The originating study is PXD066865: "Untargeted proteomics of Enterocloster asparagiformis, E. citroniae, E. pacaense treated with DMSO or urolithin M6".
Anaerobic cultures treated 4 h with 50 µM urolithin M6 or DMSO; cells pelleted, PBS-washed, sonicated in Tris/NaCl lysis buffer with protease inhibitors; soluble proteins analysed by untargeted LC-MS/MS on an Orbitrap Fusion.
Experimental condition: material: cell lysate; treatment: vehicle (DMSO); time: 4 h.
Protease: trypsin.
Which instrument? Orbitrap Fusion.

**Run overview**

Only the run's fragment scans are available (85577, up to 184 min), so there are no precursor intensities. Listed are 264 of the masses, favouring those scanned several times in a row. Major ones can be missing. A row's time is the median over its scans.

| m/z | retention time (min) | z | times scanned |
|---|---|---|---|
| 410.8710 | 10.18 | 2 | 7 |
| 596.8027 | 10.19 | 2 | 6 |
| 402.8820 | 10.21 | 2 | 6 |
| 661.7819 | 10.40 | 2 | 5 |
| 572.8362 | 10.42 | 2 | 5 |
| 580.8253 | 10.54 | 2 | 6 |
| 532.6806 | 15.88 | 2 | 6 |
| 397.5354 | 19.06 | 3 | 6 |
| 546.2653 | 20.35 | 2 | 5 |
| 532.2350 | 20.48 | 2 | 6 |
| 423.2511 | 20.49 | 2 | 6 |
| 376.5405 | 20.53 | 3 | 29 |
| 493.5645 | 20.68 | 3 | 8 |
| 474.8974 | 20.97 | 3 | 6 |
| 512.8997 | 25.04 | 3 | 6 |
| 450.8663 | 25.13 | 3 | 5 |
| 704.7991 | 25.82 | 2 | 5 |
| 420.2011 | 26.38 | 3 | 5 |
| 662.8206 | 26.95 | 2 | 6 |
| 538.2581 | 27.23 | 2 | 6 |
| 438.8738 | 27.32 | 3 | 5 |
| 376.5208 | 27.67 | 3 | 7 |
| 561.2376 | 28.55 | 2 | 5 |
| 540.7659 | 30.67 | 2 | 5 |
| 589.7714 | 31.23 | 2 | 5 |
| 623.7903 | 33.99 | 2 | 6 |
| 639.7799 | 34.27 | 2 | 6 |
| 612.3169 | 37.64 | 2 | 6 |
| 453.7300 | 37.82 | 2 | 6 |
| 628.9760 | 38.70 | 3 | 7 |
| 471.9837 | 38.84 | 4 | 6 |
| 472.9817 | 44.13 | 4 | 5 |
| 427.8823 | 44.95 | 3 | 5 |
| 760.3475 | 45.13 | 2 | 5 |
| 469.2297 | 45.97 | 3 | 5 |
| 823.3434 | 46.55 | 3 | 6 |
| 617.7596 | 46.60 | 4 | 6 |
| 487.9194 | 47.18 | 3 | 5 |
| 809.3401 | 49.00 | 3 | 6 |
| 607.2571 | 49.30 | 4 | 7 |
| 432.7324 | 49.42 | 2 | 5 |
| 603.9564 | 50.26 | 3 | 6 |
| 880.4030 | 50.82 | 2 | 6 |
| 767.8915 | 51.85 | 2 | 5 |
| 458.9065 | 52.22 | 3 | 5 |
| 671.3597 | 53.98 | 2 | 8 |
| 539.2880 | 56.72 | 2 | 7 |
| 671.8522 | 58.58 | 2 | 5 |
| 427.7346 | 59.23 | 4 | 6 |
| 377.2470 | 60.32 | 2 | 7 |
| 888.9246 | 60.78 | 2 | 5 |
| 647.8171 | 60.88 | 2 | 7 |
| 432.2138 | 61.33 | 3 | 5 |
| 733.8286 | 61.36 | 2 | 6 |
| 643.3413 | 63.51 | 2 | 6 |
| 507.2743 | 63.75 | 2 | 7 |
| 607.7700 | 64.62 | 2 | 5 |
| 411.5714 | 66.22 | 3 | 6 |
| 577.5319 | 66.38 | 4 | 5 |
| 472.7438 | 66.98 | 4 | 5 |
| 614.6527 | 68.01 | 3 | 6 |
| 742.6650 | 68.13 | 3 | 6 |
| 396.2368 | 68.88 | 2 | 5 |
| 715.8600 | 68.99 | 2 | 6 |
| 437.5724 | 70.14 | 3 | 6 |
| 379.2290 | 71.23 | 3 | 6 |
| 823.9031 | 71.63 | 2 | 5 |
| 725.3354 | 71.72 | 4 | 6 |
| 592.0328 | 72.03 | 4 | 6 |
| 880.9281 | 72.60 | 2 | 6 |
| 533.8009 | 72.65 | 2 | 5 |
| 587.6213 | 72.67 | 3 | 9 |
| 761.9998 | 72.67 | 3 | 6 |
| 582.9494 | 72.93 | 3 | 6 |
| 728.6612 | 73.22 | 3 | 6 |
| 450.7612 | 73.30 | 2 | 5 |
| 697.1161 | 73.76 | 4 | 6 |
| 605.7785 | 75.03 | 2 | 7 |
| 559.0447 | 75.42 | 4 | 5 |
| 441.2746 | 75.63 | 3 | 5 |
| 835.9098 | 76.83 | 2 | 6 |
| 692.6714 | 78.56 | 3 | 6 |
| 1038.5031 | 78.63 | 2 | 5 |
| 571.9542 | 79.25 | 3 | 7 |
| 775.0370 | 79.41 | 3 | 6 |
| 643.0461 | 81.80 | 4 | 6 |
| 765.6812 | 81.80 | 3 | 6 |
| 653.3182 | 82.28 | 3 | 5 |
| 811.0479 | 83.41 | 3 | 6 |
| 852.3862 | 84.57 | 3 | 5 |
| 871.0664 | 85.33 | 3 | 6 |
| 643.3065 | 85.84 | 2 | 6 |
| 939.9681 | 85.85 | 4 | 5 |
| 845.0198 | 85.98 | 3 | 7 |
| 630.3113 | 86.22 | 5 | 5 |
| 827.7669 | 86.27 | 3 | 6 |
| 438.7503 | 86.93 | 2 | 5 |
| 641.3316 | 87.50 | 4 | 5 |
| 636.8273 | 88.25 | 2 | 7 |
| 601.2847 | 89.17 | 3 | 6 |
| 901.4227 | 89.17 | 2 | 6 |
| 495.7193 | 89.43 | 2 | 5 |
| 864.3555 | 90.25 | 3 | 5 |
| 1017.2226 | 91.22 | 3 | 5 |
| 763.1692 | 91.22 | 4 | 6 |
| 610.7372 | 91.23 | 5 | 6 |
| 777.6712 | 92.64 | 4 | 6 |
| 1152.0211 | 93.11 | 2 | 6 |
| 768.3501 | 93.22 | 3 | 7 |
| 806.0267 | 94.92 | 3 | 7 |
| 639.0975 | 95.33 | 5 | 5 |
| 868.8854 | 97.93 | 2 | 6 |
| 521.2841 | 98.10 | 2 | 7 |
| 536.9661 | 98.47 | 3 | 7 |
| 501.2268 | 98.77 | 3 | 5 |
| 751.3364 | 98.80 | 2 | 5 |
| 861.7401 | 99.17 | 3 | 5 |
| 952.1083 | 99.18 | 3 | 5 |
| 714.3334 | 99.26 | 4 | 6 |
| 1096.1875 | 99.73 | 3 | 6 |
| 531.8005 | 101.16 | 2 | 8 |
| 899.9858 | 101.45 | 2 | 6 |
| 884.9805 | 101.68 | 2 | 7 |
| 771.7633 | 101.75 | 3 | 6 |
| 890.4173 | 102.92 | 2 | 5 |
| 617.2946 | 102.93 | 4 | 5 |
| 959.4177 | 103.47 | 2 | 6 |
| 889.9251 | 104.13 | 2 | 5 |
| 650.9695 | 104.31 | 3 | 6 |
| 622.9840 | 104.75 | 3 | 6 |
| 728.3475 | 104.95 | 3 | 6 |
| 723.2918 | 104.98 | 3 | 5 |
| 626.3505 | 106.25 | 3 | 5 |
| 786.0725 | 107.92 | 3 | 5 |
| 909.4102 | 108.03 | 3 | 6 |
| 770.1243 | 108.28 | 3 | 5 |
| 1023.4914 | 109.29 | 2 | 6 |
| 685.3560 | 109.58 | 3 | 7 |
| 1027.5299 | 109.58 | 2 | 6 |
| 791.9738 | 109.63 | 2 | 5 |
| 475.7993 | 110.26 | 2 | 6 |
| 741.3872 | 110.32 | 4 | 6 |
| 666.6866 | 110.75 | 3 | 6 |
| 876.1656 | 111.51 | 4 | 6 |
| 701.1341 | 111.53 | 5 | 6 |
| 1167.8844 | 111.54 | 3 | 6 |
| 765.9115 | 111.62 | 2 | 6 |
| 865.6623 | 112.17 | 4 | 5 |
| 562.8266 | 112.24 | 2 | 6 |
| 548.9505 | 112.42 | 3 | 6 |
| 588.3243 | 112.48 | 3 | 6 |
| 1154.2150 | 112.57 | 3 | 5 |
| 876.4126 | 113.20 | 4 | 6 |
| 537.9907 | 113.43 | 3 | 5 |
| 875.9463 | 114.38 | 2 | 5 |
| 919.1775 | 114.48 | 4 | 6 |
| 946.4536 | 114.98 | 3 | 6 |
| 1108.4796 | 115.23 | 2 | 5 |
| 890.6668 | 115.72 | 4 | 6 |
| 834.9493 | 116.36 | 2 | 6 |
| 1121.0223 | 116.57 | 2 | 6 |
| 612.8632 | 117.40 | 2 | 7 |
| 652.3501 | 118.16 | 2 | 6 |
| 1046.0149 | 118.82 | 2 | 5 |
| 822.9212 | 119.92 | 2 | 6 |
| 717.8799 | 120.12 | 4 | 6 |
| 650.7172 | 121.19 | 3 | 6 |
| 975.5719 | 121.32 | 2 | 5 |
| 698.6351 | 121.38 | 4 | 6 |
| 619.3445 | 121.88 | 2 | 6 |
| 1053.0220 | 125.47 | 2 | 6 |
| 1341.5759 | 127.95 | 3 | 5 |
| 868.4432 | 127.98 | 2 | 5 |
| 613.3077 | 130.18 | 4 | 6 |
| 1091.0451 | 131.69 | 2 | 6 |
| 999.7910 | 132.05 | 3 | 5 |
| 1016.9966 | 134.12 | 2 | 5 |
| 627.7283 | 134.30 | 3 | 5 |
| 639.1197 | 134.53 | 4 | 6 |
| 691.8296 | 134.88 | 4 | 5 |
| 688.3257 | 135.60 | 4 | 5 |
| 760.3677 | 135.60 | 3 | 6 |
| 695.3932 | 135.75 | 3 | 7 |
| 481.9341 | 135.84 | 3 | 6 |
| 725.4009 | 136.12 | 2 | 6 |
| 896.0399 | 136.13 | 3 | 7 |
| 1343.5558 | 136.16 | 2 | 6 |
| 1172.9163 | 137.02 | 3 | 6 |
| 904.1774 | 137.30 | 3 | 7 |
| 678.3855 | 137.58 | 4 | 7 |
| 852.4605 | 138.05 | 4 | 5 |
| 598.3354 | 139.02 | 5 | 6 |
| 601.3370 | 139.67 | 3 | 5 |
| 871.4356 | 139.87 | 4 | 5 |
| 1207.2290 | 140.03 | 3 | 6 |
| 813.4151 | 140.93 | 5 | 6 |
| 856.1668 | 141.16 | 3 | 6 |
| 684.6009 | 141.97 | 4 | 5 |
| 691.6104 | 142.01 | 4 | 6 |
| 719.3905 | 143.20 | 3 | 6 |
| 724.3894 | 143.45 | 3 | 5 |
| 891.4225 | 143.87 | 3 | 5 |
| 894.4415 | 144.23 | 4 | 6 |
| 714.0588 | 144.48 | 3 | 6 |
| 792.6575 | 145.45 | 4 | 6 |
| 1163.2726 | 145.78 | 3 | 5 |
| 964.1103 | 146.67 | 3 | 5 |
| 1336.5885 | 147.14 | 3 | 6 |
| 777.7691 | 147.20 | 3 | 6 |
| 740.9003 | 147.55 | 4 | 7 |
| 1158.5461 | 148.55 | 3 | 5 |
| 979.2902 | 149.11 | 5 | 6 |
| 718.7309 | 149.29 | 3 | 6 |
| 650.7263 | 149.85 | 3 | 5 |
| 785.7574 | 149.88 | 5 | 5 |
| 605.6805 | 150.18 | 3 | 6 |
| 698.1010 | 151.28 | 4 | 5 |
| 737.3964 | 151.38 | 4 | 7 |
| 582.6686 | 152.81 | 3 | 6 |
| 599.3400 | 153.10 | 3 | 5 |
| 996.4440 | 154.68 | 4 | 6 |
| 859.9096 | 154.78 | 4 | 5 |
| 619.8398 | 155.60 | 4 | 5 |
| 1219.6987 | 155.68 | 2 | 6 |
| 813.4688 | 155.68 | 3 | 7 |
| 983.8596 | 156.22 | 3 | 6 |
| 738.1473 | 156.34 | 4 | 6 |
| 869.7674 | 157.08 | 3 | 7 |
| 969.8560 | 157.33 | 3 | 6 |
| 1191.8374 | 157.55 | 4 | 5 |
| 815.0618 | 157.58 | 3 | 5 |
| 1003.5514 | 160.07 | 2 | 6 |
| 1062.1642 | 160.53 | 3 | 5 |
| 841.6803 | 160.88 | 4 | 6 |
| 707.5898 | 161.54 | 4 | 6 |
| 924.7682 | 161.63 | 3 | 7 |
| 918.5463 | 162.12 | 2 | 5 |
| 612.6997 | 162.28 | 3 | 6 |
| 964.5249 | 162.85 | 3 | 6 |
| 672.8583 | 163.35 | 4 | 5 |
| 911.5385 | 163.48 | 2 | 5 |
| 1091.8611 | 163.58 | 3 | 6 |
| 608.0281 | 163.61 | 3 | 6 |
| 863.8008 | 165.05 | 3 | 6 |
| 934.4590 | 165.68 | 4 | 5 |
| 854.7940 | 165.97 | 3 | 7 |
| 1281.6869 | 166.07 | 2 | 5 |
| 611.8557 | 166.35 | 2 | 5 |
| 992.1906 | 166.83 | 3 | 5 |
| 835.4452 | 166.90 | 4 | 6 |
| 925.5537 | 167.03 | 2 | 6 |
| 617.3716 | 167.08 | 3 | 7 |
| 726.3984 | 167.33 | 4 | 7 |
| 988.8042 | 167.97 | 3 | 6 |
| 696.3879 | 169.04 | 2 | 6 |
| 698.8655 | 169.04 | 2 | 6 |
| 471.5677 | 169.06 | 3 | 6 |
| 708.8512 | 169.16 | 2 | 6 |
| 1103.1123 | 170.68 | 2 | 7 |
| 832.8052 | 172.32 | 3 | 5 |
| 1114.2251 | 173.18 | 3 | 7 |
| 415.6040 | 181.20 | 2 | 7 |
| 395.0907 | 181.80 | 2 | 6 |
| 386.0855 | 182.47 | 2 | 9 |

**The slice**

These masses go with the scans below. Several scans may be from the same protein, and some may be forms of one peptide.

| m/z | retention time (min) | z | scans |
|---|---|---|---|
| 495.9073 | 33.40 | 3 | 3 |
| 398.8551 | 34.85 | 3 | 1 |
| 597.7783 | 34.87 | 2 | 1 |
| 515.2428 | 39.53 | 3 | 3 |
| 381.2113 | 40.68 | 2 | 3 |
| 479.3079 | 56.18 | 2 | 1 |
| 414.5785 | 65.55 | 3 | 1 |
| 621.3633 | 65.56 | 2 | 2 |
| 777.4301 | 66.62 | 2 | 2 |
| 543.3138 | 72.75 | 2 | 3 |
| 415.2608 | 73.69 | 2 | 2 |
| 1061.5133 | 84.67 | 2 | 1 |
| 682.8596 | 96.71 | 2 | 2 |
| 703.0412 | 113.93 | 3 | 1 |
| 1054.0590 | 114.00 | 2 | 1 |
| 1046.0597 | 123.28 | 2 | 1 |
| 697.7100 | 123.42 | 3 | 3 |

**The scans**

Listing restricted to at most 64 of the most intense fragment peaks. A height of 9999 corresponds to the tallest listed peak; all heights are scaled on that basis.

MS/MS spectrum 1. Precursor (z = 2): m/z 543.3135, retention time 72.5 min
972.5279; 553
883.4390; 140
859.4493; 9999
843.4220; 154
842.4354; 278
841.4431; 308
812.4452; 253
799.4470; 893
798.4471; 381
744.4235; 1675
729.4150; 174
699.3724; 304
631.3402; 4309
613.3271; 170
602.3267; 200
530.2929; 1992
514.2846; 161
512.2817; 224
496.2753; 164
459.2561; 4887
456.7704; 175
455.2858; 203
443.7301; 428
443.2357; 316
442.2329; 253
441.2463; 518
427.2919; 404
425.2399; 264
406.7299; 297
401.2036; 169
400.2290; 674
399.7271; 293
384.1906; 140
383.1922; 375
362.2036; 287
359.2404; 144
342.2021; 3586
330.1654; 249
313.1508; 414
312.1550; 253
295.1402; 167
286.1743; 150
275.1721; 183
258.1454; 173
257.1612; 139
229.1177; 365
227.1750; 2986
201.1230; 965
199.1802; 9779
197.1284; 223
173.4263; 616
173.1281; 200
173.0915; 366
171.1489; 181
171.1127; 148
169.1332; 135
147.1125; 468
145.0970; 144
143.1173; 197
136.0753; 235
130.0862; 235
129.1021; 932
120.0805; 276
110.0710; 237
Marked peaks:
- 129.1021: y1-H2O
- 130.0862: y1-NH3
- 145.0970: int. TA-CO
- 147.1125: y1
- 173.0915: int. TA
- 199.1802: a2
- 201.1230: int. ID-CO
- 227.1750: b2
- 229.1177: int. ID
- 257.1612: y2-H2O
- 258.1454: y2-NH3
- 275.1721: y2
- 286.1743: int. ITA
- 295.1402: int. PSQ-H2O
- 312.1550: int. DIT-H2O
- 313.1508: int. PSQ
- 330.1654: int. DIT
- 342.2021: b3
- 362.2036: y3
- 401.2036: int. DITA
- 427.2919: a4
- 441.2463: y4-H2O
- 442.2329: y4-NH3
- 455.2858: b4
- 459.2561: y4
- 512.2817: y5-H2O
- 530.2929: y5
- 613.3271: y6-H2O
- 631.3402: y6
- 744.4235: y7
- 841.4431: y8-H2O
- 859.4493: y8
- 972.5279: y9
Putative peptide: LIDITAPSQK
Chance of being right: 0.99
Also possible: n/a

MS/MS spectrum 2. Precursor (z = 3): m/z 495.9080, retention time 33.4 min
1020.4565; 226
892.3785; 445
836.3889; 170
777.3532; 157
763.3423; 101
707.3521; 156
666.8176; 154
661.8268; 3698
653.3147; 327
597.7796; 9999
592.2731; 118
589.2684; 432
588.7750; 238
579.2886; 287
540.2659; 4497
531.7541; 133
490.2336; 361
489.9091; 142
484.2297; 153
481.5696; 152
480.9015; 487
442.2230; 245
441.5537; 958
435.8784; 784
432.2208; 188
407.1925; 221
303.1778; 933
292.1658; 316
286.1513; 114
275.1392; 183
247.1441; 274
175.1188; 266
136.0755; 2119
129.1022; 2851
Marked peaks:
- 136.0755: imm. Y
- 175.1188: y1
- 275.1392: b2-NH3
- 286.1513: y2-NH3
- 292.1658: b2
- 303.1778: y2
- 407.1925: b3
- 432.2208: y3
- 441.5537: y10+++
- 489.9091: parent-H2O+++
- 490.2336: parent-NH3+++
- 531.7541: y8-NH3++
- 540.2659: y8++
- 579.2886: y4
- 588.7750: y9-H2O++
- 589.2684: y9-NH3++
- 592.2731: b9++
- 597.7796: y9++
- 653.3147: y10-NH3++
- 661.8268: y10++
- 707.3521: y5
- 836.3889: y6
Putative peptide: YKDSREQFEQR
Chance of being right: 0.99
Also possible: n/a

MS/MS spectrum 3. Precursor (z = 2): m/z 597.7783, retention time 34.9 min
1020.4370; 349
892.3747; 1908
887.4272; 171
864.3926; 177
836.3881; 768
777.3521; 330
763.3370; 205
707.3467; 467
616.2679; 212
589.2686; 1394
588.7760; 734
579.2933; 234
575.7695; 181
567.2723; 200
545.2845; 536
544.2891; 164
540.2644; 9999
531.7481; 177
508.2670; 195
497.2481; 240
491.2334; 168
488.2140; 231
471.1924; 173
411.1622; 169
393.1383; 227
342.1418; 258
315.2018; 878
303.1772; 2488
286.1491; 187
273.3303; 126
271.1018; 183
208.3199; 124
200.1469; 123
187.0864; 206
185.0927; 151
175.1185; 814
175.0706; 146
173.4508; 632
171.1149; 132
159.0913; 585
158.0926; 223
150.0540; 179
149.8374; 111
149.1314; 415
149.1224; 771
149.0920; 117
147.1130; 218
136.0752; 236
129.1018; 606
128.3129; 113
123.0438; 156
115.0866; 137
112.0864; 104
Relative to scan 2, the neutral mass is about 291.16 Da lighter. Shared peaks include scan 2's y1, y2, y4, y5, y6 and y8++.
Marked peaks:
- 112.0864: imm. R-NH3
- 158.0926: y1-NH3
- 175.0706: a2
- 175.1185: y1
- 286.1491: y2-NH3
- 303.1772: y2
- 342.1418: b3-NH3
- 488.2140: b4
- 531.7481: y8-NH3++
- 540.2644: y8++
- 579.2933: y4
- 588.7760: parent-H2O++
- 589.2686: parent-NH3++
- 616.2679: b5
- 707.3467: y5
- 763.3370: b6
- 836.3881: y6
- 892.3747: b7
- 1020.4370: b8
Putative peptide: DSREQFEQR
Chance of being right: 0.99
Also possible: n/a

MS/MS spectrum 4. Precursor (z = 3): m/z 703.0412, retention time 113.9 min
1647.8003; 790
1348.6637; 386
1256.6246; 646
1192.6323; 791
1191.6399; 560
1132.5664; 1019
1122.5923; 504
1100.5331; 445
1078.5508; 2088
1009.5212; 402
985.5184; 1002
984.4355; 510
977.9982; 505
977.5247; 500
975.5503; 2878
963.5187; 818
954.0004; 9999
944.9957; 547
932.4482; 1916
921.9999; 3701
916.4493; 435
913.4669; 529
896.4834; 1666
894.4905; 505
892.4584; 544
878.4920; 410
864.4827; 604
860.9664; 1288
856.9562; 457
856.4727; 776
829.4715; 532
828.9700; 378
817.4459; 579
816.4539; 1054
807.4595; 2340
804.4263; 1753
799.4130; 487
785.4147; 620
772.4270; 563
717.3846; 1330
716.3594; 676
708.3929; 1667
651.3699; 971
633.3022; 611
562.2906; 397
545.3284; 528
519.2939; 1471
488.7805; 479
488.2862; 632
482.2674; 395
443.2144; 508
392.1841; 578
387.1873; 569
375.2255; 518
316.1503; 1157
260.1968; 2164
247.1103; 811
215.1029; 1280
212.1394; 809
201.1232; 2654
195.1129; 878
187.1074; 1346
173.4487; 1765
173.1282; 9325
Marked peaks:
- 173.1282: a2
- 201.1232: b2
- 260.1968: y2
- 316.1503: b3
- 375.2255: y3
- 387.1873: b4
- 392.1841: int. YID
- 651.3699: y5
- 772.4270: y14-CH4SO++
- 804.4263: y14++
- 807.4595: y7
- 828.9700: y15-CH4SO++
- 829.4715: y15-CH4SO++ M+1
- 860.9664: y15++
- 864.4827: y16-CH4SO++
- 878.4920: y8
- 896.4834: y16++
- 921.9999: y17-CH4SO++
- 944.9957: y17-H2O++
- 954.0004: y17++
- 975.5503: y9
- 1122.5923: y10
- 1132.5664: b10
Putative peptide: TVDALSRLEM[Oxidation]PAGVYIDIK
Chance of being right: 0.98
Also possible: n/a
Likely co-fragmented peptide: DVIDFVNNIQTK, 2+, precursor 703.37. Ions: b2 215.1029, b4 443.2144, y6 717.3846, y7 816.4539, y8 963.5187, y9 1078.5508, y10 1191.6399

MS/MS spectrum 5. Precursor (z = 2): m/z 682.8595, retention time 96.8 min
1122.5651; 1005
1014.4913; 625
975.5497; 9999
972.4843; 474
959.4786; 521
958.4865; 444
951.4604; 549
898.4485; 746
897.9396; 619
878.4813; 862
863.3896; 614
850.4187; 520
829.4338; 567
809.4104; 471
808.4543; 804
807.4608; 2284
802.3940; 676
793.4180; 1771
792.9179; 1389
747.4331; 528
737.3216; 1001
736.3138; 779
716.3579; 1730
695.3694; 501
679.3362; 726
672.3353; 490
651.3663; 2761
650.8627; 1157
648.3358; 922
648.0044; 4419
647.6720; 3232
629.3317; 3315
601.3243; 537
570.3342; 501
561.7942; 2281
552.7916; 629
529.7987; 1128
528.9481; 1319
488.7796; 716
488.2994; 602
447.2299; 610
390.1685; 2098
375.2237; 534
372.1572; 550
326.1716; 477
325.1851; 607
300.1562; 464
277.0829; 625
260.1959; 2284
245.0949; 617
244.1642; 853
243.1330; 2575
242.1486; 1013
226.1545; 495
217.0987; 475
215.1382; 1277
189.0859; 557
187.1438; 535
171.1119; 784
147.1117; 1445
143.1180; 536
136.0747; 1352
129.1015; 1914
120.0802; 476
Compared with scan 4, this peptide measures about 742.40 Da lighter. Shared peaks include that scan's y2, y3, y5, y7, y8 and y9. Shifted by that mass: that scan's b10 to 390.1685 (b3 here).
Marked peaks:
- 129.1015: y1-H2O
- 136.0747: imm. Y
- 147.1117: y1
- 215.1382: a2
- 217.0987: int. M[Oxidation]P-CO
- 243.1330: b2
- 245.0949: int. M[Oxidation]P
- 260.1959: y2
- 277.0829: int. EM[Oxidation]
- 325.1851: int. PAGV
- 326.1716: b3-CH4SO
- 372.1572: b3-H2O
- 375.2237: y3
- 390.1685: b3
- 488.2994: y4
- 529.7987: y10-CH4SO++
- 552.7916: y10-H2O++
- 561.7942: y10++
- 650.8627: parent-CH4SO++
- 651.3663: y5
- 807.4608: y7
- 878.4813: y8
- 972.4843: b9-H2O
- 975.5497: y9
- 1122.5651: y10
Putative peptide: LEM[Oxidation]PAGVYIDIK
Chance of being right: 0.99
Also possible: n/a

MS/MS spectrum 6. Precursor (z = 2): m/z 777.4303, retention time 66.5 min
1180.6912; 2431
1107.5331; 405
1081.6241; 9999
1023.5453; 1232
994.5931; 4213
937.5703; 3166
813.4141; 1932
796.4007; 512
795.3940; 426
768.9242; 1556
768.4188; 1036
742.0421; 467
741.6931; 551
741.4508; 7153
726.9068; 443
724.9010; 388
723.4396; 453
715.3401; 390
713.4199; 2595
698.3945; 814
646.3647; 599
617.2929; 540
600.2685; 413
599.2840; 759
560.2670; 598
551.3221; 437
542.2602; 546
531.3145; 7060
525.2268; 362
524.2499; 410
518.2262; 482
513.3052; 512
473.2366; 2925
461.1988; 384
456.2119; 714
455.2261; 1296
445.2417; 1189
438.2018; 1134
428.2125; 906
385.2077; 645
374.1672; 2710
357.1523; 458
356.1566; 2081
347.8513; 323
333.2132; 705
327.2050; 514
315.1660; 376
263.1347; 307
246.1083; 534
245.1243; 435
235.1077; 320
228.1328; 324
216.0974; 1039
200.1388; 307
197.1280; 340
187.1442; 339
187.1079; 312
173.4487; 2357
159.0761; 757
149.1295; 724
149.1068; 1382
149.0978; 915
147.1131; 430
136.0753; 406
Marked peaks:
- 147.1131: y1
- 159.0761: b2
- 187.1079: int. VS
- 197.1280: int. PV
- 200.1388: int. QV-CO
- 216.0974: int. SQ
- 228.1328: int. QV
- 246.1083: b3
- 315.1660: int. SQV
- 333.2132: y2
- 356.1566: b4-H2O
- 374.1672: b4
- 385.2077: int. PTK[Carboxymethyl]
- 445.2417: a5
- 455.2261: b5-H2O
- 456.2119: b5-NH3
- 473.2366: b5
- 513.3052: y4-H2O
- 531.3145: y4
- 542.2602: b6-H2O
- 560.2670: b6
- 599.2840: b7-H2O
- 600.2685: b7-NH3
- 617.2929: b7
- 646.3647: y12-NH3++
- 698.3945: y13++
- 723.4396: y6-H2O
- 726.9068: y14++
- 741.4508: y6
- 768.4188: parent-H2O++
- 768.9242: parent-NH3++
- 795.3940: b9-H2O
- 813.4141: b9
- 937.5703: y8
- 994.5931: y9
- 1023.5453: b11
- 1081.6241: y10
- 1180.6912: y11
Putative peptide: TGSQVSGPVPLPTK[Carboxymethyl]K
Chance of being right: 0.75
Also possible: n/a

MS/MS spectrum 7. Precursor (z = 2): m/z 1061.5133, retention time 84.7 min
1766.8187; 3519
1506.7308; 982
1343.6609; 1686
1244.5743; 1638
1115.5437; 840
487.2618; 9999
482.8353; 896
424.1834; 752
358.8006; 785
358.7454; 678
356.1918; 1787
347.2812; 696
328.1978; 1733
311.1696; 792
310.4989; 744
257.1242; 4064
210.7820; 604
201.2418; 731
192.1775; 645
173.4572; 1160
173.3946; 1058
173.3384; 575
Marked peaks:
- 257.1242: b3
- 311.1696: int. NVP
- 328.1978: a4
- 356.1918: b4
- 424.1834: int. PYY
- 487.2618: y4
- 1115.5437: y10
- 1244.5743: y11
- 1343.6609: y12
- 1506.7308: y13
- 1766.8187: y15
Putative peptide: AANVPYYVEEGQNTVPTNR
Chance of being right: 0.90
Also possible: n/a

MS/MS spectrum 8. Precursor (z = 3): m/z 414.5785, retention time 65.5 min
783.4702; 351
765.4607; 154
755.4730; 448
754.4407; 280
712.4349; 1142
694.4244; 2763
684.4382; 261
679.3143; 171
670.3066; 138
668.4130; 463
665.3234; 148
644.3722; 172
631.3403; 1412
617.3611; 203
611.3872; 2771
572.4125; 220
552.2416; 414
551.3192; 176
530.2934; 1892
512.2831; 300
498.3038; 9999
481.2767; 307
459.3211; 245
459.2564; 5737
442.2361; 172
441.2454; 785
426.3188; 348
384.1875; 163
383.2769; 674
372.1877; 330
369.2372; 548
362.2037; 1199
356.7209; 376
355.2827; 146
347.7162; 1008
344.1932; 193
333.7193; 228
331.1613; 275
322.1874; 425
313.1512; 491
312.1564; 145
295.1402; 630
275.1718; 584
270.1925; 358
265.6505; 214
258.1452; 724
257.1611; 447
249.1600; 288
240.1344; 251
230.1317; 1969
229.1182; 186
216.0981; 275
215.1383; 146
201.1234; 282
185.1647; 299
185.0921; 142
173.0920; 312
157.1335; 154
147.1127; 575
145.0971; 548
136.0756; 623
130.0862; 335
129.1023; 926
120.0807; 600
Against scan 1, this peptide measures about 156.10 Da heavier. Recurring here: scan 1's y1, y2, y3, y4, y5 and y6. Moved by the same mass: that scan's b2 to 383.2769 (b3 here), b3 to 498.3038 (b4 here), b4 to 611.3872 (b5 here).
Marked peaks:
- 129.1023: y1-H2O
- 130.0862: y1-NH3
- 147.1127: y1
- 173.0920: y3-NH3++
- 185.0921: int. PS
- 201.1234: int. ID-CO
- 215.1383: int. IT
- 216.0981: int. SQ
- 229.1182: int. ID
- 230.1317: y4++
- 257.1611: y2-H2O
- 258.1452: y2-NH3
- 265.6505: y5++
- 270.1925: b2
- 275.1718: y2
- 295.1402: int. PSQ-H2O
- 313.1512: int. PSQ
- 344.1932: y3-H2O
- 347.7162: b6-H2O++
- 355.2827: a3
- 356.7209: b6++
- 362.2037: y3
- 383.2769: b3
- 384.1875: int. APSQ
- 441.2454: y4-H2O
- 459.2564: y4
- 481.2767: b4-NH3
- 498.3038: b4
- 512.2831: y5-H2O
- 530.2934: y5
- 611.3872: b5
- 631.3403: y6
- 684.4382: a6
- 694.4244: b6-H2O
- 712.4349: b6
- 755.4730: a7
- 765.4607: b7-H2O
- 783.4702: b7
Putative peptide: RLIDITAPSQK
Chance of being right: 0.99
Also possible: n/a

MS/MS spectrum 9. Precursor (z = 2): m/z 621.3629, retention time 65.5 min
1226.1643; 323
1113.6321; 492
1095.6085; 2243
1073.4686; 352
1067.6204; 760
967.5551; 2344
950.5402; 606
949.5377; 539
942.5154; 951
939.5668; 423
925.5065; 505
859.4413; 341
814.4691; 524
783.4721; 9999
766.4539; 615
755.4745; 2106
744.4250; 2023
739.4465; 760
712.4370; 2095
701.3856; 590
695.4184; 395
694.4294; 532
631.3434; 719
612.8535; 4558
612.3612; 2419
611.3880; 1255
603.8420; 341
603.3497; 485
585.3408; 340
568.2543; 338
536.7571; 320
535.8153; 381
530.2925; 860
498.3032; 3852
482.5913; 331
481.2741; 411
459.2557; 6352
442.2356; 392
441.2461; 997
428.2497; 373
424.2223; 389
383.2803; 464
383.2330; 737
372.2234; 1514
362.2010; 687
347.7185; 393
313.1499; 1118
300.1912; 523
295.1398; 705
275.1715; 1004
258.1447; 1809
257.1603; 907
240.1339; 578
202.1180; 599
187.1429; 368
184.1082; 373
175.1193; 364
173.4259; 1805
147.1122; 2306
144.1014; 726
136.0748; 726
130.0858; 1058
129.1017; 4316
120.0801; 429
Same neutral mass as scan 8, at another charge and at about the same time. The peaks in common include that scan's b6, b7, y1, y2, y3, y4, y5 and y6.
Marked peaks:
- 129.1017: y1-H2O
- 130.0858: y1-NH3
- 147.1122: y1
- 257.1603: y2-H2O
- 258.1447: y2-NH3
- 275.1715: y2
- 295.1398: int. PSQ-H2O
- 313.1499: int. PSQ
- 347.7185: b6-H2O++
- 362.2010: y3
- 383.2330: b7-H2O++
- 383.2803: b3
- 441.2461: y4-H2O
- 459.2557: y4
- 481.2741: b4-NH3
- 498.3032: b4
- 530.2925: y5
- 611.3880: b5
- 612.3612: parent-H2O++
- 612.8535: parent-NH3++
- 631.3434: y6
- 694.4294: b6-H2O
- 712.4370: b6
- 744.4250: y7
- 755.4745: a7
- 766.4539: b7-NH3
- 783.4721: b7
- 939.5668: a9
- 949.5377: b9-H2O
- 950.5402: b9-NH3
- 967.5551: b9
- 1067.6204: y10-H2O
- 1095.6085: b10
Putative peptide: RLIDITAPSQK
Chance of being right: 0.99
Also possible: n/a

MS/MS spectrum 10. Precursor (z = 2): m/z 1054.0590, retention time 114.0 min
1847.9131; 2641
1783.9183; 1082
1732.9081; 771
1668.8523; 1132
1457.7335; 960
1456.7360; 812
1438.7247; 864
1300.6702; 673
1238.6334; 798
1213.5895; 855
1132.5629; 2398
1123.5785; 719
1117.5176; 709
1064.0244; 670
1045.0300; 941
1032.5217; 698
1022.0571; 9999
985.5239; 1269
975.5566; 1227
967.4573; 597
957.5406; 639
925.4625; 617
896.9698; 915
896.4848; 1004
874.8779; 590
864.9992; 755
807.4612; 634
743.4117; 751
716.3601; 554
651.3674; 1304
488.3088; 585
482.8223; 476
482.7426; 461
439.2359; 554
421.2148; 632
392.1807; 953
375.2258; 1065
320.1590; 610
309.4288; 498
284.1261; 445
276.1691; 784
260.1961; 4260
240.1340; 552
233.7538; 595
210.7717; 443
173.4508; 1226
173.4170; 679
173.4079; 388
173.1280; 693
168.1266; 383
Same neutral mass as scan 4, in a different charge state and at about the same time. Shared peaks include scan 4's b10, y2, y3, y5, y7, y9 and y16++.
Marked peaks:
- 173.1280: a2
- 260.1961: y2
- 320.1590: int. GVY
- 375.2258: y3
- 392.1807: int. YID
- 488.3088: y4
- 651.3674: y5
- 743.4117: b7
- 807.4612: y7
- 896.4848: y16++
- 957.5406: y9-H2O
- 975.5566: y9
- 985.5239: b9
- 1022.0571: parent-CH4SO++
- 1132.5629: b10
- 1300.6702: b12
- 1438.7247: b14-H2O
- 1456.7360: b14
- 1457.7335: b14 M+1
- 1732.9081: b16
- 1783.9183: b17-CH4SO
- 1847.9131: b17
Putative peptide: TVDALSRLEM[Oxidation]PAGVYIDIK
Chance of being right: 0.99
Also possible: n/a

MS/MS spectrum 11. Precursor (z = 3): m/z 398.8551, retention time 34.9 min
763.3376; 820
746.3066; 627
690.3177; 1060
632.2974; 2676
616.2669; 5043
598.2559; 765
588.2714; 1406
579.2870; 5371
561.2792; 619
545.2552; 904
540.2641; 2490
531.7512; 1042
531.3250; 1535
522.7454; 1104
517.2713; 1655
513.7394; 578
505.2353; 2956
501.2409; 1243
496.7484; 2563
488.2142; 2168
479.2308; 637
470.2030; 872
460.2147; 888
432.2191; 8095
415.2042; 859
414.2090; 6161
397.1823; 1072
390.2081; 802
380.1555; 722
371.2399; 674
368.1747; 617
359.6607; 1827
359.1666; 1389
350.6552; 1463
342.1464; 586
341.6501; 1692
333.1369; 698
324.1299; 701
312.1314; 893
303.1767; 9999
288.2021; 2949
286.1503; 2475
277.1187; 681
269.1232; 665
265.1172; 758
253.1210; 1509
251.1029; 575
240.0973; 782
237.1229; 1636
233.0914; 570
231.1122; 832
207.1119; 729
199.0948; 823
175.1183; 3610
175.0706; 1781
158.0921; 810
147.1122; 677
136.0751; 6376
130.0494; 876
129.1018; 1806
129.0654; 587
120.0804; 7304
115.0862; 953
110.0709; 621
The same neutral mass as scan 3, in a different charge state and at about the same time. Recurring here: that scan's b4, b5, b6, y1, y2, y4 and y8++.
Marked peaks:
- 120.0804: imm. F
- 158.0921: y1-NH3
- 175.0706: a2
- 175.1183: y1
- 277.1187: int. FE
- 286.1503: y2-NH3
- 303.1767: y2
- 359.1666: b3
- 414.2090: y3-H2O
- 432.2191: y3
- 460.2147: a4
- 470.2030: b4-H2O
- 488.2142: b4
- 496.7484: y7++
- 501.2409: int. SREQ
- 531.7512: y8-NH3++
- 540.2641: y8++
- 561.2792: y4-H2O
- 579.2870: y4
- 588.2714: a5
- 598.2559: b5-H2O
- 616.2669: b5
- 690.3177: y5-NH3
- 746.3066: b6-NH3
- 763.3376: b6
Putative peptide: DSREQFEQR
Chance of being right: 0.99
Also possible: n/a

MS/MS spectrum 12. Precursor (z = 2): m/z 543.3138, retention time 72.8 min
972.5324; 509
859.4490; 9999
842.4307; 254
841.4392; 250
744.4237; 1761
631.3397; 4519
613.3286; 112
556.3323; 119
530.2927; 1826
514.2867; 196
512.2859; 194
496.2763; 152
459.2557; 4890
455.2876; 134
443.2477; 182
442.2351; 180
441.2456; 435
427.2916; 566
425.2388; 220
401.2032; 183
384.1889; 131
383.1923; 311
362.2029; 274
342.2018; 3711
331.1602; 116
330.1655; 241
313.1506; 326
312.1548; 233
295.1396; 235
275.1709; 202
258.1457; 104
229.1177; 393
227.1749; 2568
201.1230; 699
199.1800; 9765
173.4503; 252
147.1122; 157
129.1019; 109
Same precursor as scan 1 and at about the same time. Recurring here: scan 1's y2, y3, y4, y5, y6, y7, y8 and y9.
Marked peaks:
- 129.1019: y1-H2O
- 147.1122: y1
- 199.1800: a2
- 201.1230: int. ID-CO
- 227.1749: b2
- 229.1177: int. ID
- 258.1457: y2-NH3
- 275.1709: y2
- 295.1396: int. PSQ-H2O
- 312.1548: int. DIT-H2O
- 313.1506: int. PSQ
- 330.1655: int. DIT
- 342.2018: b3
- 362.2029: y3
- 384.1889: int. APSQ
- 401.2032: int. DITA
- 427.2916: a4
- 441.2456: y4-H2O
- 443.2477: int. IDIT
- 455.2876: b4
- 459.2557: y4
- 512.2859: y5-H2O
- 530.2927: y5
- 556.3323: b5
- 613.3286: y6-H2O
- 631.3397: y6
- 744.4237: y7
- 841.4392: y8-H2O
- 842.4307: y8-NH3
- 859.4490: y8
- 972.5324: y9
Putative peptide: LIDITAPSQK
Chance of being right: 0.99
Also possible: n/a

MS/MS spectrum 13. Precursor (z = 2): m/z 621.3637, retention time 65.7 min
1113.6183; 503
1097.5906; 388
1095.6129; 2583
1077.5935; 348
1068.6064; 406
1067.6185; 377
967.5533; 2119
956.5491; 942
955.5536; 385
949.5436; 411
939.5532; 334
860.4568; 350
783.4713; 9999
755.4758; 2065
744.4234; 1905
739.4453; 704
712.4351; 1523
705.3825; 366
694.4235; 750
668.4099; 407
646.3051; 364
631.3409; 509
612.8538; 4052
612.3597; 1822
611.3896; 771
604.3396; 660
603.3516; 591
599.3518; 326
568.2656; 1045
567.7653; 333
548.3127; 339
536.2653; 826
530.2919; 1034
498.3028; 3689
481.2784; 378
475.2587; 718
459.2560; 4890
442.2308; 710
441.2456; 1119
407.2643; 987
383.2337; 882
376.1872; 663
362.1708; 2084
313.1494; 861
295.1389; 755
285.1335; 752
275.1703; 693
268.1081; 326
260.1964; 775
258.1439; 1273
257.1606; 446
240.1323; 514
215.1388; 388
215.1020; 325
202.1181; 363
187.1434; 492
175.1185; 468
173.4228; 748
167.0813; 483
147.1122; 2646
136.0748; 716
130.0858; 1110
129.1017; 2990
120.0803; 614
The same neutral mass as scan 8, at another charge and at about the same time. The peaks in common include that scan's b5, b6, b7, y1, y2, y4, y5 and y6.
Marked peaks:
- 129.1017: y1-H2O
- 130.0858: y1-NH3
- 147.1122: y1
- 187.1434: int. IT-CO
- 215.1388: int. IT
- 257.1606: y2-H2O
- 258.1439: y2-NH3
- 275.1703: y2
- 295.1389: int. PSQ-H2O
- 313.1494: int. PSQ
- 383.2337: b7-H2O++
- 441.2456: y4-H2O
- 442.2308: y4-NH3
- 459.2560: y4
- 481.2784: b4-NH3
- 498.3028: b4
- 530.2919: y5
- 548.3127: b10++
- 611.3896: b5
- 612.3597: parent-H2O++
- 612.8538: parent-NH3++
- 631.3409: y6
- 694.4235: b6-H2O
- 712.4351: b6
- 744.4234: y7
- 755.4758: a7
- 783.4713: b7
- 949.5436: b9-H2O
- 967.5533: b9
- 1067.6185: a10
- 1095.6129: b10
Putative peptide: RLIDITAPSQK
Chance of being right: 0.99
Also possible: n/a

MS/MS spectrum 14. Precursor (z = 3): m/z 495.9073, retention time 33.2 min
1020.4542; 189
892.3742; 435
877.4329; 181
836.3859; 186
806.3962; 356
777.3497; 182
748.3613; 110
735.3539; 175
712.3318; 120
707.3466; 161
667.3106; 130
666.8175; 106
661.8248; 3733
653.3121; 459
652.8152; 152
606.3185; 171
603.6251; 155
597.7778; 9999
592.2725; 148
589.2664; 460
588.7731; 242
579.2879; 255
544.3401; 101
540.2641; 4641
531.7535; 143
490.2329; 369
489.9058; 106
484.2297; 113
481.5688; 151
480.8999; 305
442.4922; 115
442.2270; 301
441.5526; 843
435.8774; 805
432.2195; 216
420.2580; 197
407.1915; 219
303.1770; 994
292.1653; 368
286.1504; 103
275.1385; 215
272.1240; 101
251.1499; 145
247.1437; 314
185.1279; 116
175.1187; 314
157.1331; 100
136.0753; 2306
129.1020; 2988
The same precursor as scan 2 and at about the same time. Recurring here: scan 2's y3, y4, y5, y6, y8++, y9++, y10++ and y10+++.
Marked peaks:
- 136.0753: imm. Y
- 175.1187: y1
- 275.1385: b2-NH3
- 286.1504: y2-NH3
- 292.1653: b2
- 303.1770: y2
- 407.1915: b3
- 432.2195: y3
- 441.5526: y10+++
- 489.9058: parent-H2O+++
- 490.2329: parent-NH3+++
- 531.7535: y8-NH3++
- 540.2641: y8++
- 579.2879: y4
- 588.7731: y9-H2O++
- 589.2664: y9-NH3++
- 592.2725: b9++
- 597.7778: y9++
- 652.8152: y10-H2O++
- 653.3121: y10-NH3++
- 661.8248: y10++
- 707.3466: y5
- 836.3859: y6
Putative peptide: YKDSREQFEQR
Chance of being right: 0.99
Also possible: n/a

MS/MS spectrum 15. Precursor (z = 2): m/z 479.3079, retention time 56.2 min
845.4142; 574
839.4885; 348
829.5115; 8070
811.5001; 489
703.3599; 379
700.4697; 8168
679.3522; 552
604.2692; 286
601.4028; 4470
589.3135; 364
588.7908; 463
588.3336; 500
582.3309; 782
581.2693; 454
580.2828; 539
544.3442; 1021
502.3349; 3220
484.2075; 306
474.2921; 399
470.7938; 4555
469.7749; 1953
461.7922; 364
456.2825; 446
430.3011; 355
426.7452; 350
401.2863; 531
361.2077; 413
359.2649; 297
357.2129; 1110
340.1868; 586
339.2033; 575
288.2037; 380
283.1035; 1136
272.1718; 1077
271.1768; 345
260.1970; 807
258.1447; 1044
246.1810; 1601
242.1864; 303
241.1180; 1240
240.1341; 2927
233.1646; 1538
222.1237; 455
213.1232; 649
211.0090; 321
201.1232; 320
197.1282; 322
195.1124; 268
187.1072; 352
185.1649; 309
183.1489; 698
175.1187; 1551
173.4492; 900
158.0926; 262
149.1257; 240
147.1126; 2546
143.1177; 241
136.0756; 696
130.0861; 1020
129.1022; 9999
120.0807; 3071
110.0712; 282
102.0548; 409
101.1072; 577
Marked peaks:
- 101.1072: a1
- 102.0548: imm. E
- 158.0926: y1-NH3
- 175.1187: y1
- 201.1232: int. VT
- 240.1341: b2-H2O
- 241.1180: b2-NH3
- 258.1447: b2
- 271.1768: y2-NH3
- 288.2037: y2
- 339.2033: b3-H2O
- 340.1868: b3-NH3
- 357.2129: b3
- 401.2863: y3
- 456.2825: b4
- 470.7938: parent-NH3++
- 502.3349: y4
- 601.4028: y5
- 700.4697: y6
- 811.5001: y7-H2O
- 829.5115: y7
Putative peptide: KEVVTILR
Chance of being right: 0.99
Also possible: n/a

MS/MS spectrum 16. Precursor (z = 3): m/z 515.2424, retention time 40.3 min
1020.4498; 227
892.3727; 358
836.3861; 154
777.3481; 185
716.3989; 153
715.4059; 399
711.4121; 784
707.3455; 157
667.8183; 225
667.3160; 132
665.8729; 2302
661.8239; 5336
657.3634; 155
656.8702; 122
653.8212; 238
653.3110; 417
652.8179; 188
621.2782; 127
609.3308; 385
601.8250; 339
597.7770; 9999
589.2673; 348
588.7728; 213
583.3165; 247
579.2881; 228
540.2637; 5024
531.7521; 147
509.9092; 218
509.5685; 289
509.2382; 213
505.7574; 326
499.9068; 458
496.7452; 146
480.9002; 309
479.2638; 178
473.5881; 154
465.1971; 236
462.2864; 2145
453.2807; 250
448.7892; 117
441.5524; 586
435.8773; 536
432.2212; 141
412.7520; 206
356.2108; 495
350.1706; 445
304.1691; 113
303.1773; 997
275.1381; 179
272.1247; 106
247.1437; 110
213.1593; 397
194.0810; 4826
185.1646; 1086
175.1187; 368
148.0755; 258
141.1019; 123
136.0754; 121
Marked peaks:
- 136.0754: imm. Y
- 175.1187: y1
- 303.1773: y2
- 350.1706: b2
- 432.2212: y3
- 465.1971: b3
- 496.7452: y7++
- 509.2382: parent-H2O+++
- 509.5685: parent-NH3+++
- 531.7521: y8-NH3++
- 540.2637: y8++
- 579.2881: y4
- 588.7728: y9-H2O++
- 589.2673: y9-NH3++
- 597.7770: y9++
- 621.2782: b9++
- 707.3455: y5
- 836.3861: y6
Putative peptide: YK[Carboxymethyl]DSREQFEQR
Chance of being right: 0.40
Also possible: n/a

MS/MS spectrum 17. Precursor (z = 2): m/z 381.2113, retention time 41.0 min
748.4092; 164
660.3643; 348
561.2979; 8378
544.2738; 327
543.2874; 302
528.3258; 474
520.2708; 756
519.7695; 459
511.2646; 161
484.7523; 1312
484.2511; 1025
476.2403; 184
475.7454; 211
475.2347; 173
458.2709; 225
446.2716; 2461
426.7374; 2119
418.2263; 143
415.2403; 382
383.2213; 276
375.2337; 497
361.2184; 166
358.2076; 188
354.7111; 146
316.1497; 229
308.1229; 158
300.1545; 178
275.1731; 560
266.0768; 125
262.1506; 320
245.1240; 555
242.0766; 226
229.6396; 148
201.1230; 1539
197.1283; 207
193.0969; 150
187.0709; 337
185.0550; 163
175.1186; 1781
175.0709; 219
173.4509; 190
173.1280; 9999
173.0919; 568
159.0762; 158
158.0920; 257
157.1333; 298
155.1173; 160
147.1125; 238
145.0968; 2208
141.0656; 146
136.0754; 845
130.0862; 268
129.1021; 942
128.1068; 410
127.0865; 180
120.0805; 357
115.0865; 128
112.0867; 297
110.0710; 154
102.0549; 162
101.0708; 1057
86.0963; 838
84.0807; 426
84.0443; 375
Marked peaks:
- 86.0963: imm. L/I
- 112.0867: imm. R-NH3
- 158.0920: y1-NH3
- 159.0762: int. DA-CO
- 173.1280: a2
- 175.1186: y1
- 187.0709: int. DA
- 201.1230: b2
- 245.1240: y2-NH3
- 262.1506: y2
- 300.1545: int. DAL
- 316.1497: b3
- 358.2076: y3-NH3
- 375.2337: y3
- 446.2716: y4
- 543.2874: y5-H2O
- 544.2738: y5-NH3
- 561.2979: y5
- 660.3643: y6
Putative peptide: TVDALSR
Chance of being right: 0.99
Also possible: n/a

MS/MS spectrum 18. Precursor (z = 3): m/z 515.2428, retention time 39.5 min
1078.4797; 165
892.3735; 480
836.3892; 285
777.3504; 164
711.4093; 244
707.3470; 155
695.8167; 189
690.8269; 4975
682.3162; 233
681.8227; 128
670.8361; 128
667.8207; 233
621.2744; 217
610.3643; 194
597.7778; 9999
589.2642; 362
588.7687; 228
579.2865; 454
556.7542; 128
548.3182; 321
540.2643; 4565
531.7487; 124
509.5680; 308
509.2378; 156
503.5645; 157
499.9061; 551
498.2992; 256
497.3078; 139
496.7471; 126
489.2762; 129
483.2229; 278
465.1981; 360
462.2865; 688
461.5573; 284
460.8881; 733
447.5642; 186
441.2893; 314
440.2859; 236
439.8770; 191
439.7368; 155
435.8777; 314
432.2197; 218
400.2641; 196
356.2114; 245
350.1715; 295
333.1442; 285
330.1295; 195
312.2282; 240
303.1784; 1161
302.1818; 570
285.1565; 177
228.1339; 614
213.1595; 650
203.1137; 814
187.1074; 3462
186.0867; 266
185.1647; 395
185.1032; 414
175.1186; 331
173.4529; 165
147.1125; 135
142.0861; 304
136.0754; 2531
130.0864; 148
Against scan 2, this peptide measures about 58.00 Da heavier. The peaks in common include that scan's y1, y2, y3, y4, y5, y6, y8++ and y9++. Moved by the same mass, divided by the ion's charge: scan 2's b2 to 350.1715, b3 to 465.1981, b9++ to 621.2744, y10++ to 690.8269, y10+++ to 460.8881.
Marked peaks:
- 136.0754: imm. Y
- 175.1186: y1
- 303.1784: y2
- 333.1442: b2-NH3
- 350.1715: b2
- 432.2197: y3
- 460.8881: y10+++
- 465.1981: b3
- 483.2229: b7++
- 496.7471: y7++
- 509.2378: parent-H2O+++
- 509.5680: parent-NH3+++
- 531.7487: y8-NH3++
- 540.2643: y8++
- 556.7542: b8++
- 579.2865: y4
- 588.7687: y9-H2O++
- 589.2642: y9-NH3++
- 597.7778: y9++
- 621.2744: b9++
- 681.8227: y10-H2O++
- 682.3162: y10-NH3++
- 690.8269: y10++
- 707.3470: y5
- 836.3892: y6
Putative peptide: YK[Carboxymethyl]DSREQFEQR
Chance of being right: 0.75
Also possible: n/a

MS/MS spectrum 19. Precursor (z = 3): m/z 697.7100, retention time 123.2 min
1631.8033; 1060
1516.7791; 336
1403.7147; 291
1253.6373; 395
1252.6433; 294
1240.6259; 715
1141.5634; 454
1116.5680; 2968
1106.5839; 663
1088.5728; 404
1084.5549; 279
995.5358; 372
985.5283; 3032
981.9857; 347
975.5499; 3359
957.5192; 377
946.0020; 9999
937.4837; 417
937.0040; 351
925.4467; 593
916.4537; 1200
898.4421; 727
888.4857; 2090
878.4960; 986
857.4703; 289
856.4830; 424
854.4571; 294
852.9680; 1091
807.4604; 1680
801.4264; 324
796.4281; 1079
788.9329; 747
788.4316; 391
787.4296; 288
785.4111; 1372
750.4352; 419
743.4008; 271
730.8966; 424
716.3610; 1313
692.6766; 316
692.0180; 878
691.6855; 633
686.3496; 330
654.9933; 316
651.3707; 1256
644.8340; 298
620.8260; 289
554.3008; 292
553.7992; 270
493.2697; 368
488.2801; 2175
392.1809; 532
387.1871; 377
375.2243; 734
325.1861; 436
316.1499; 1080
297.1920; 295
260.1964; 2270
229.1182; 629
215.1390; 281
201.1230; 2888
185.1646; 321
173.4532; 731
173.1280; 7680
Relative to scan 4, the neutral mass is about 15.99 Da lighter. Recurring here: that scan's b3, b4, y2, y3, y5, y7, y8 and y9. Shifted by that mass, divided by the ion's charge: that scan's b10 to 1116.5680, y10 to 1106.5839, y14++ to 796.4281, y15++ to 852.9680, y16++ to 888.4857.
Marked peaks:
- 173.1280: a2
- 201.1230: b2
- 229.1182: int. ID
- 260.1964: y2
- 316.1499: b3
- 325.1861: int. PAGV
- 375.2243: y3
- 387.1871: b4
- 392.1809: int. YID
- 488.2801: y9++
- 493.2697: b9++
- 553.7992: y10++
- 554.3008: y10++ M+1
- 651.3707: y5
- 743.4008: b7
- 750.4352: y6
- 787.4296: y14-H2O++
- 796.4281: y14++
- 807.4604: y7
- 852.9680: y15++
- 856.4830: b8
- 878.4960: y8
- 888.4857: y16++
- 937.0040: y17-H2O++
- 937.4837: y17-NH3++
- 946.0020: y17++
- 975.5499: y9
- 985.5283: b9
- 995.5358: y18++
- 1088.5728: y10-H2O
- 1106.5839: y10
- 1116.5680: b10
Putative peptide: TVDALSRLEMPAGVYIDIK
Chance of being right: 0.99
Also possible: n/a

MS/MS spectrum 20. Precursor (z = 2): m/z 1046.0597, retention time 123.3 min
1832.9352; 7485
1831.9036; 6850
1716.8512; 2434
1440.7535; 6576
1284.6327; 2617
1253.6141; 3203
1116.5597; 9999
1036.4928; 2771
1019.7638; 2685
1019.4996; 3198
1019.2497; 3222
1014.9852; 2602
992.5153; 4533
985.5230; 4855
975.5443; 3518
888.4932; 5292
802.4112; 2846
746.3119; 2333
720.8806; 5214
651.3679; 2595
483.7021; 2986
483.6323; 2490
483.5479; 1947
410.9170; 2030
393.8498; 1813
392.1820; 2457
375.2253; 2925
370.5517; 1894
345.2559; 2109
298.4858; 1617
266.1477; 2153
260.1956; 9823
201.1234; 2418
The same neutral mass as scan 19, in a different charge state and at about the same time. Shared peaks include that scan's b2, b9, b10, y2, y3, y5, y9 and y16++.
Marked peaks:
- 201.1234: b2
- 260.1956: y2
- 375.2253: y3
- 392.1820: int. YID
- 651.3679: y5
- 720.8806: b14++
- 802.4112: b15++
- 888.4932: y16++
- 975.5443: y9
- 985.5230: b9
- 1116.5597: b10
- 1440.7535: b14
- 1831.9036: b17
Putative peptide: TVDALSRLEMPAGVYIDIK
Chance of being right: 0.90
Also possible: n/a

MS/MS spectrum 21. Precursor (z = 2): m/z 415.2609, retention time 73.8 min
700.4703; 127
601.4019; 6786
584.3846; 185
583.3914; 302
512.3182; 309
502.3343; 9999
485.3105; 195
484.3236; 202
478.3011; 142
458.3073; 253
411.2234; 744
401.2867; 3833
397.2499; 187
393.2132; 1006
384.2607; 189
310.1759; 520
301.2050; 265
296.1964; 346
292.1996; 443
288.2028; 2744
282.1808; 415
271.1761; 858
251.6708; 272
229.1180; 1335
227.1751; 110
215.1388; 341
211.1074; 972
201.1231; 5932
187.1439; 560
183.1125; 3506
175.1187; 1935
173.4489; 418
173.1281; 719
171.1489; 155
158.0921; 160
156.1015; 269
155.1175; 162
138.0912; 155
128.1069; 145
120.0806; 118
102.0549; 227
Against scan 15, this peptide measures about 128.09 Da lighter. Shared peaks include that scan's y1, y2, y3, y4, y5 and y6. Moved by the same mass: scan 15's b3 to 229.1180 (b2 here).
Marked peaks:
- 102.0549: a1
- 158.0921: y1-NH3
- 175.1187: y1
- 187.1439: int. TI-CO
- 201.1231: a2
- 211.1074: b2-H2O
- 215.1388: int. TI
- 227.1751: int. IL
- 229.1180: b2
- 251.6708: y4++
- 271.1761: y2-NH3
- 288.2028: y2
- 292.1996: y5-H2O++
- 301.2050: y5++
- 310.1759: b3-H2O
- 384.2607: y3-NH3
- 401.2867: y3
- 411.2234: b4-H2O
- 484.3236: y4-H2O
- 485.3105: y4-NH3
- 502.3343: y4
- 583.3914: y5-H2O
- 601.4019: y5
- 700.4703: y6
Putative peptide: EVVTILR
Chance of being right: 0.98
Also possible: n/a

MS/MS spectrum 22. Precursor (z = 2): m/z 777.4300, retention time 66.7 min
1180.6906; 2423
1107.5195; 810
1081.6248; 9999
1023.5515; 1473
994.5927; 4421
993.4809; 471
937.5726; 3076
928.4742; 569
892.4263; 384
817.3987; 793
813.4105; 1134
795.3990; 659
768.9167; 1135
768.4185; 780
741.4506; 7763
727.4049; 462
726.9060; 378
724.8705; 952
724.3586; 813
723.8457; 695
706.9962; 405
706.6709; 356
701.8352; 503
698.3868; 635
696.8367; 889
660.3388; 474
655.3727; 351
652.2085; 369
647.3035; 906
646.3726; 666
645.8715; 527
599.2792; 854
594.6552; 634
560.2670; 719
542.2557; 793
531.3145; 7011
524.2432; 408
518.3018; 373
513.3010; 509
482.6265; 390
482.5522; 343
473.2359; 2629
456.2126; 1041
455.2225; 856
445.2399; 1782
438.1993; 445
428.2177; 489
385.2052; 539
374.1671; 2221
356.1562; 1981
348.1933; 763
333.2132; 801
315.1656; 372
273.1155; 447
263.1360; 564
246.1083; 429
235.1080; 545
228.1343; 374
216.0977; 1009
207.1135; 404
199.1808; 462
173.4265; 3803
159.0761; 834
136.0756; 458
Marked peaks:
- 159.0761: b2
- 216.0977: int. SQ
- 228.1343: int. QV
- 246.1083: b3
- 315.1656: int. SQV
- 333.2132: y2
- 356.1562: b4-H2O
- 374.1671: b4
- 385.2052: int. PTK[Carboxymethyl]
- 445.2399: a5
- 455.2225: b5-H2O
- 456.2126: b5-NH3
- 473.2359: b5
- 513.3010: y4-H2O
- 531.3145: y4
- 542.2557: b6-H2O
- 560.2670: b6
- 599.2792: b7-H2O
- 645.8715: y12-H2O++
- 646.3726: y12-NH3++
- 726.9060: y14++
- 727.4049: y14++ M+1
- 741.4506: y6
- 768.4185: parent-H2O++
- 768.9167: parent-NH3++
- 795.3990: b9-H2O
- 813.4105: b9
- 937.5726: y8
- 994.5927: y9
- 1023.5515: b11
- 1081.6248: y10
- 1180.6906: y11
Putative peptide: TGSQVSGPVPLPTK[Carboxymethyl]K
Chance of being right: 0.70
Also possible: n/a

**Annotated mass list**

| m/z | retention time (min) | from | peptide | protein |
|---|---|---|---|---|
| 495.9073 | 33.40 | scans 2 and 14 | YKDSREQFEQR | rpsJ |
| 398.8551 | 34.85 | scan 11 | DSREQFEQR | rpsJ |
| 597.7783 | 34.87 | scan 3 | DSREQFEQR | rpsJ |
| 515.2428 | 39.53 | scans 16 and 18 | YK[Carboxymethyl]DSREQFEQR (uncertain) | rpsJ, if the peptide is right |
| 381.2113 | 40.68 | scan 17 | TVDALSR | rpsJ |
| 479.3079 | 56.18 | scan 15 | KEVVTILR | rpsJ |
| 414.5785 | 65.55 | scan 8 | RLIDITAPSQK | rpsJ |
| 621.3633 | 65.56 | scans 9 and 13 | RLIDITAPSQK | rpsJ |
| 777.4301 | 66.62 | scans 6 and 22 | TGSQVSGPVPLPTK[Carboxymethyl]K (uncertain) | rpsJ, if the peptide is right |
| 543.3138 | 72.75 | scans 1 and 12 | LIDITAPSQK | rpsJ |
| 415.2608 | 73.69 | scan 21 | EVVTILR | rpsJ |
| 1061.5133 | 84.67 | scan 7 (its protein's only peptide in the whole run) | AANVPYYVEEGQNTVPTNR | Zinc ribbon domain-containing protein (A0ABV1DBU8) (rests on one peptide) |
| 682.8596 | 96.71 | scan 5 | LEM[Oxidation]PAGVYIDIK | rpsJ |
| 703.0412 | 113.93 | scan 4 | TVDALSRLEM[Oxidation]PAGVYIDIK | rpsJ |
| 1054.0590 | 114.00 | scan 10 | TVDALSRLEM[Oxidation]PAGVYIDIK | rpsJ |
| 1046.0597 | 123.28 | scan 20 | TVDALSRLEMPAGVYIDIK | rpsJ |
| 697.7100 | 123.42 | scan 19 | TVDALSRLEMPAGVYIDIK | rpsJ |

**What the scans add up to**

- Scans 1, 2, 3, 4, 5, 8, 9, 10, 11, 12, 13, 14, 15, 17, 19, 20 and 21: 9 peptides of Small ribosomal subunit protein uS10 (rpsJ, A0A3E2V8E0, Enterocloster citroniae). These scans cover residues 46-53, 58-68 and 72-101 of its 105 residues. Scans 6, 16, 18 and 22 may belong here too.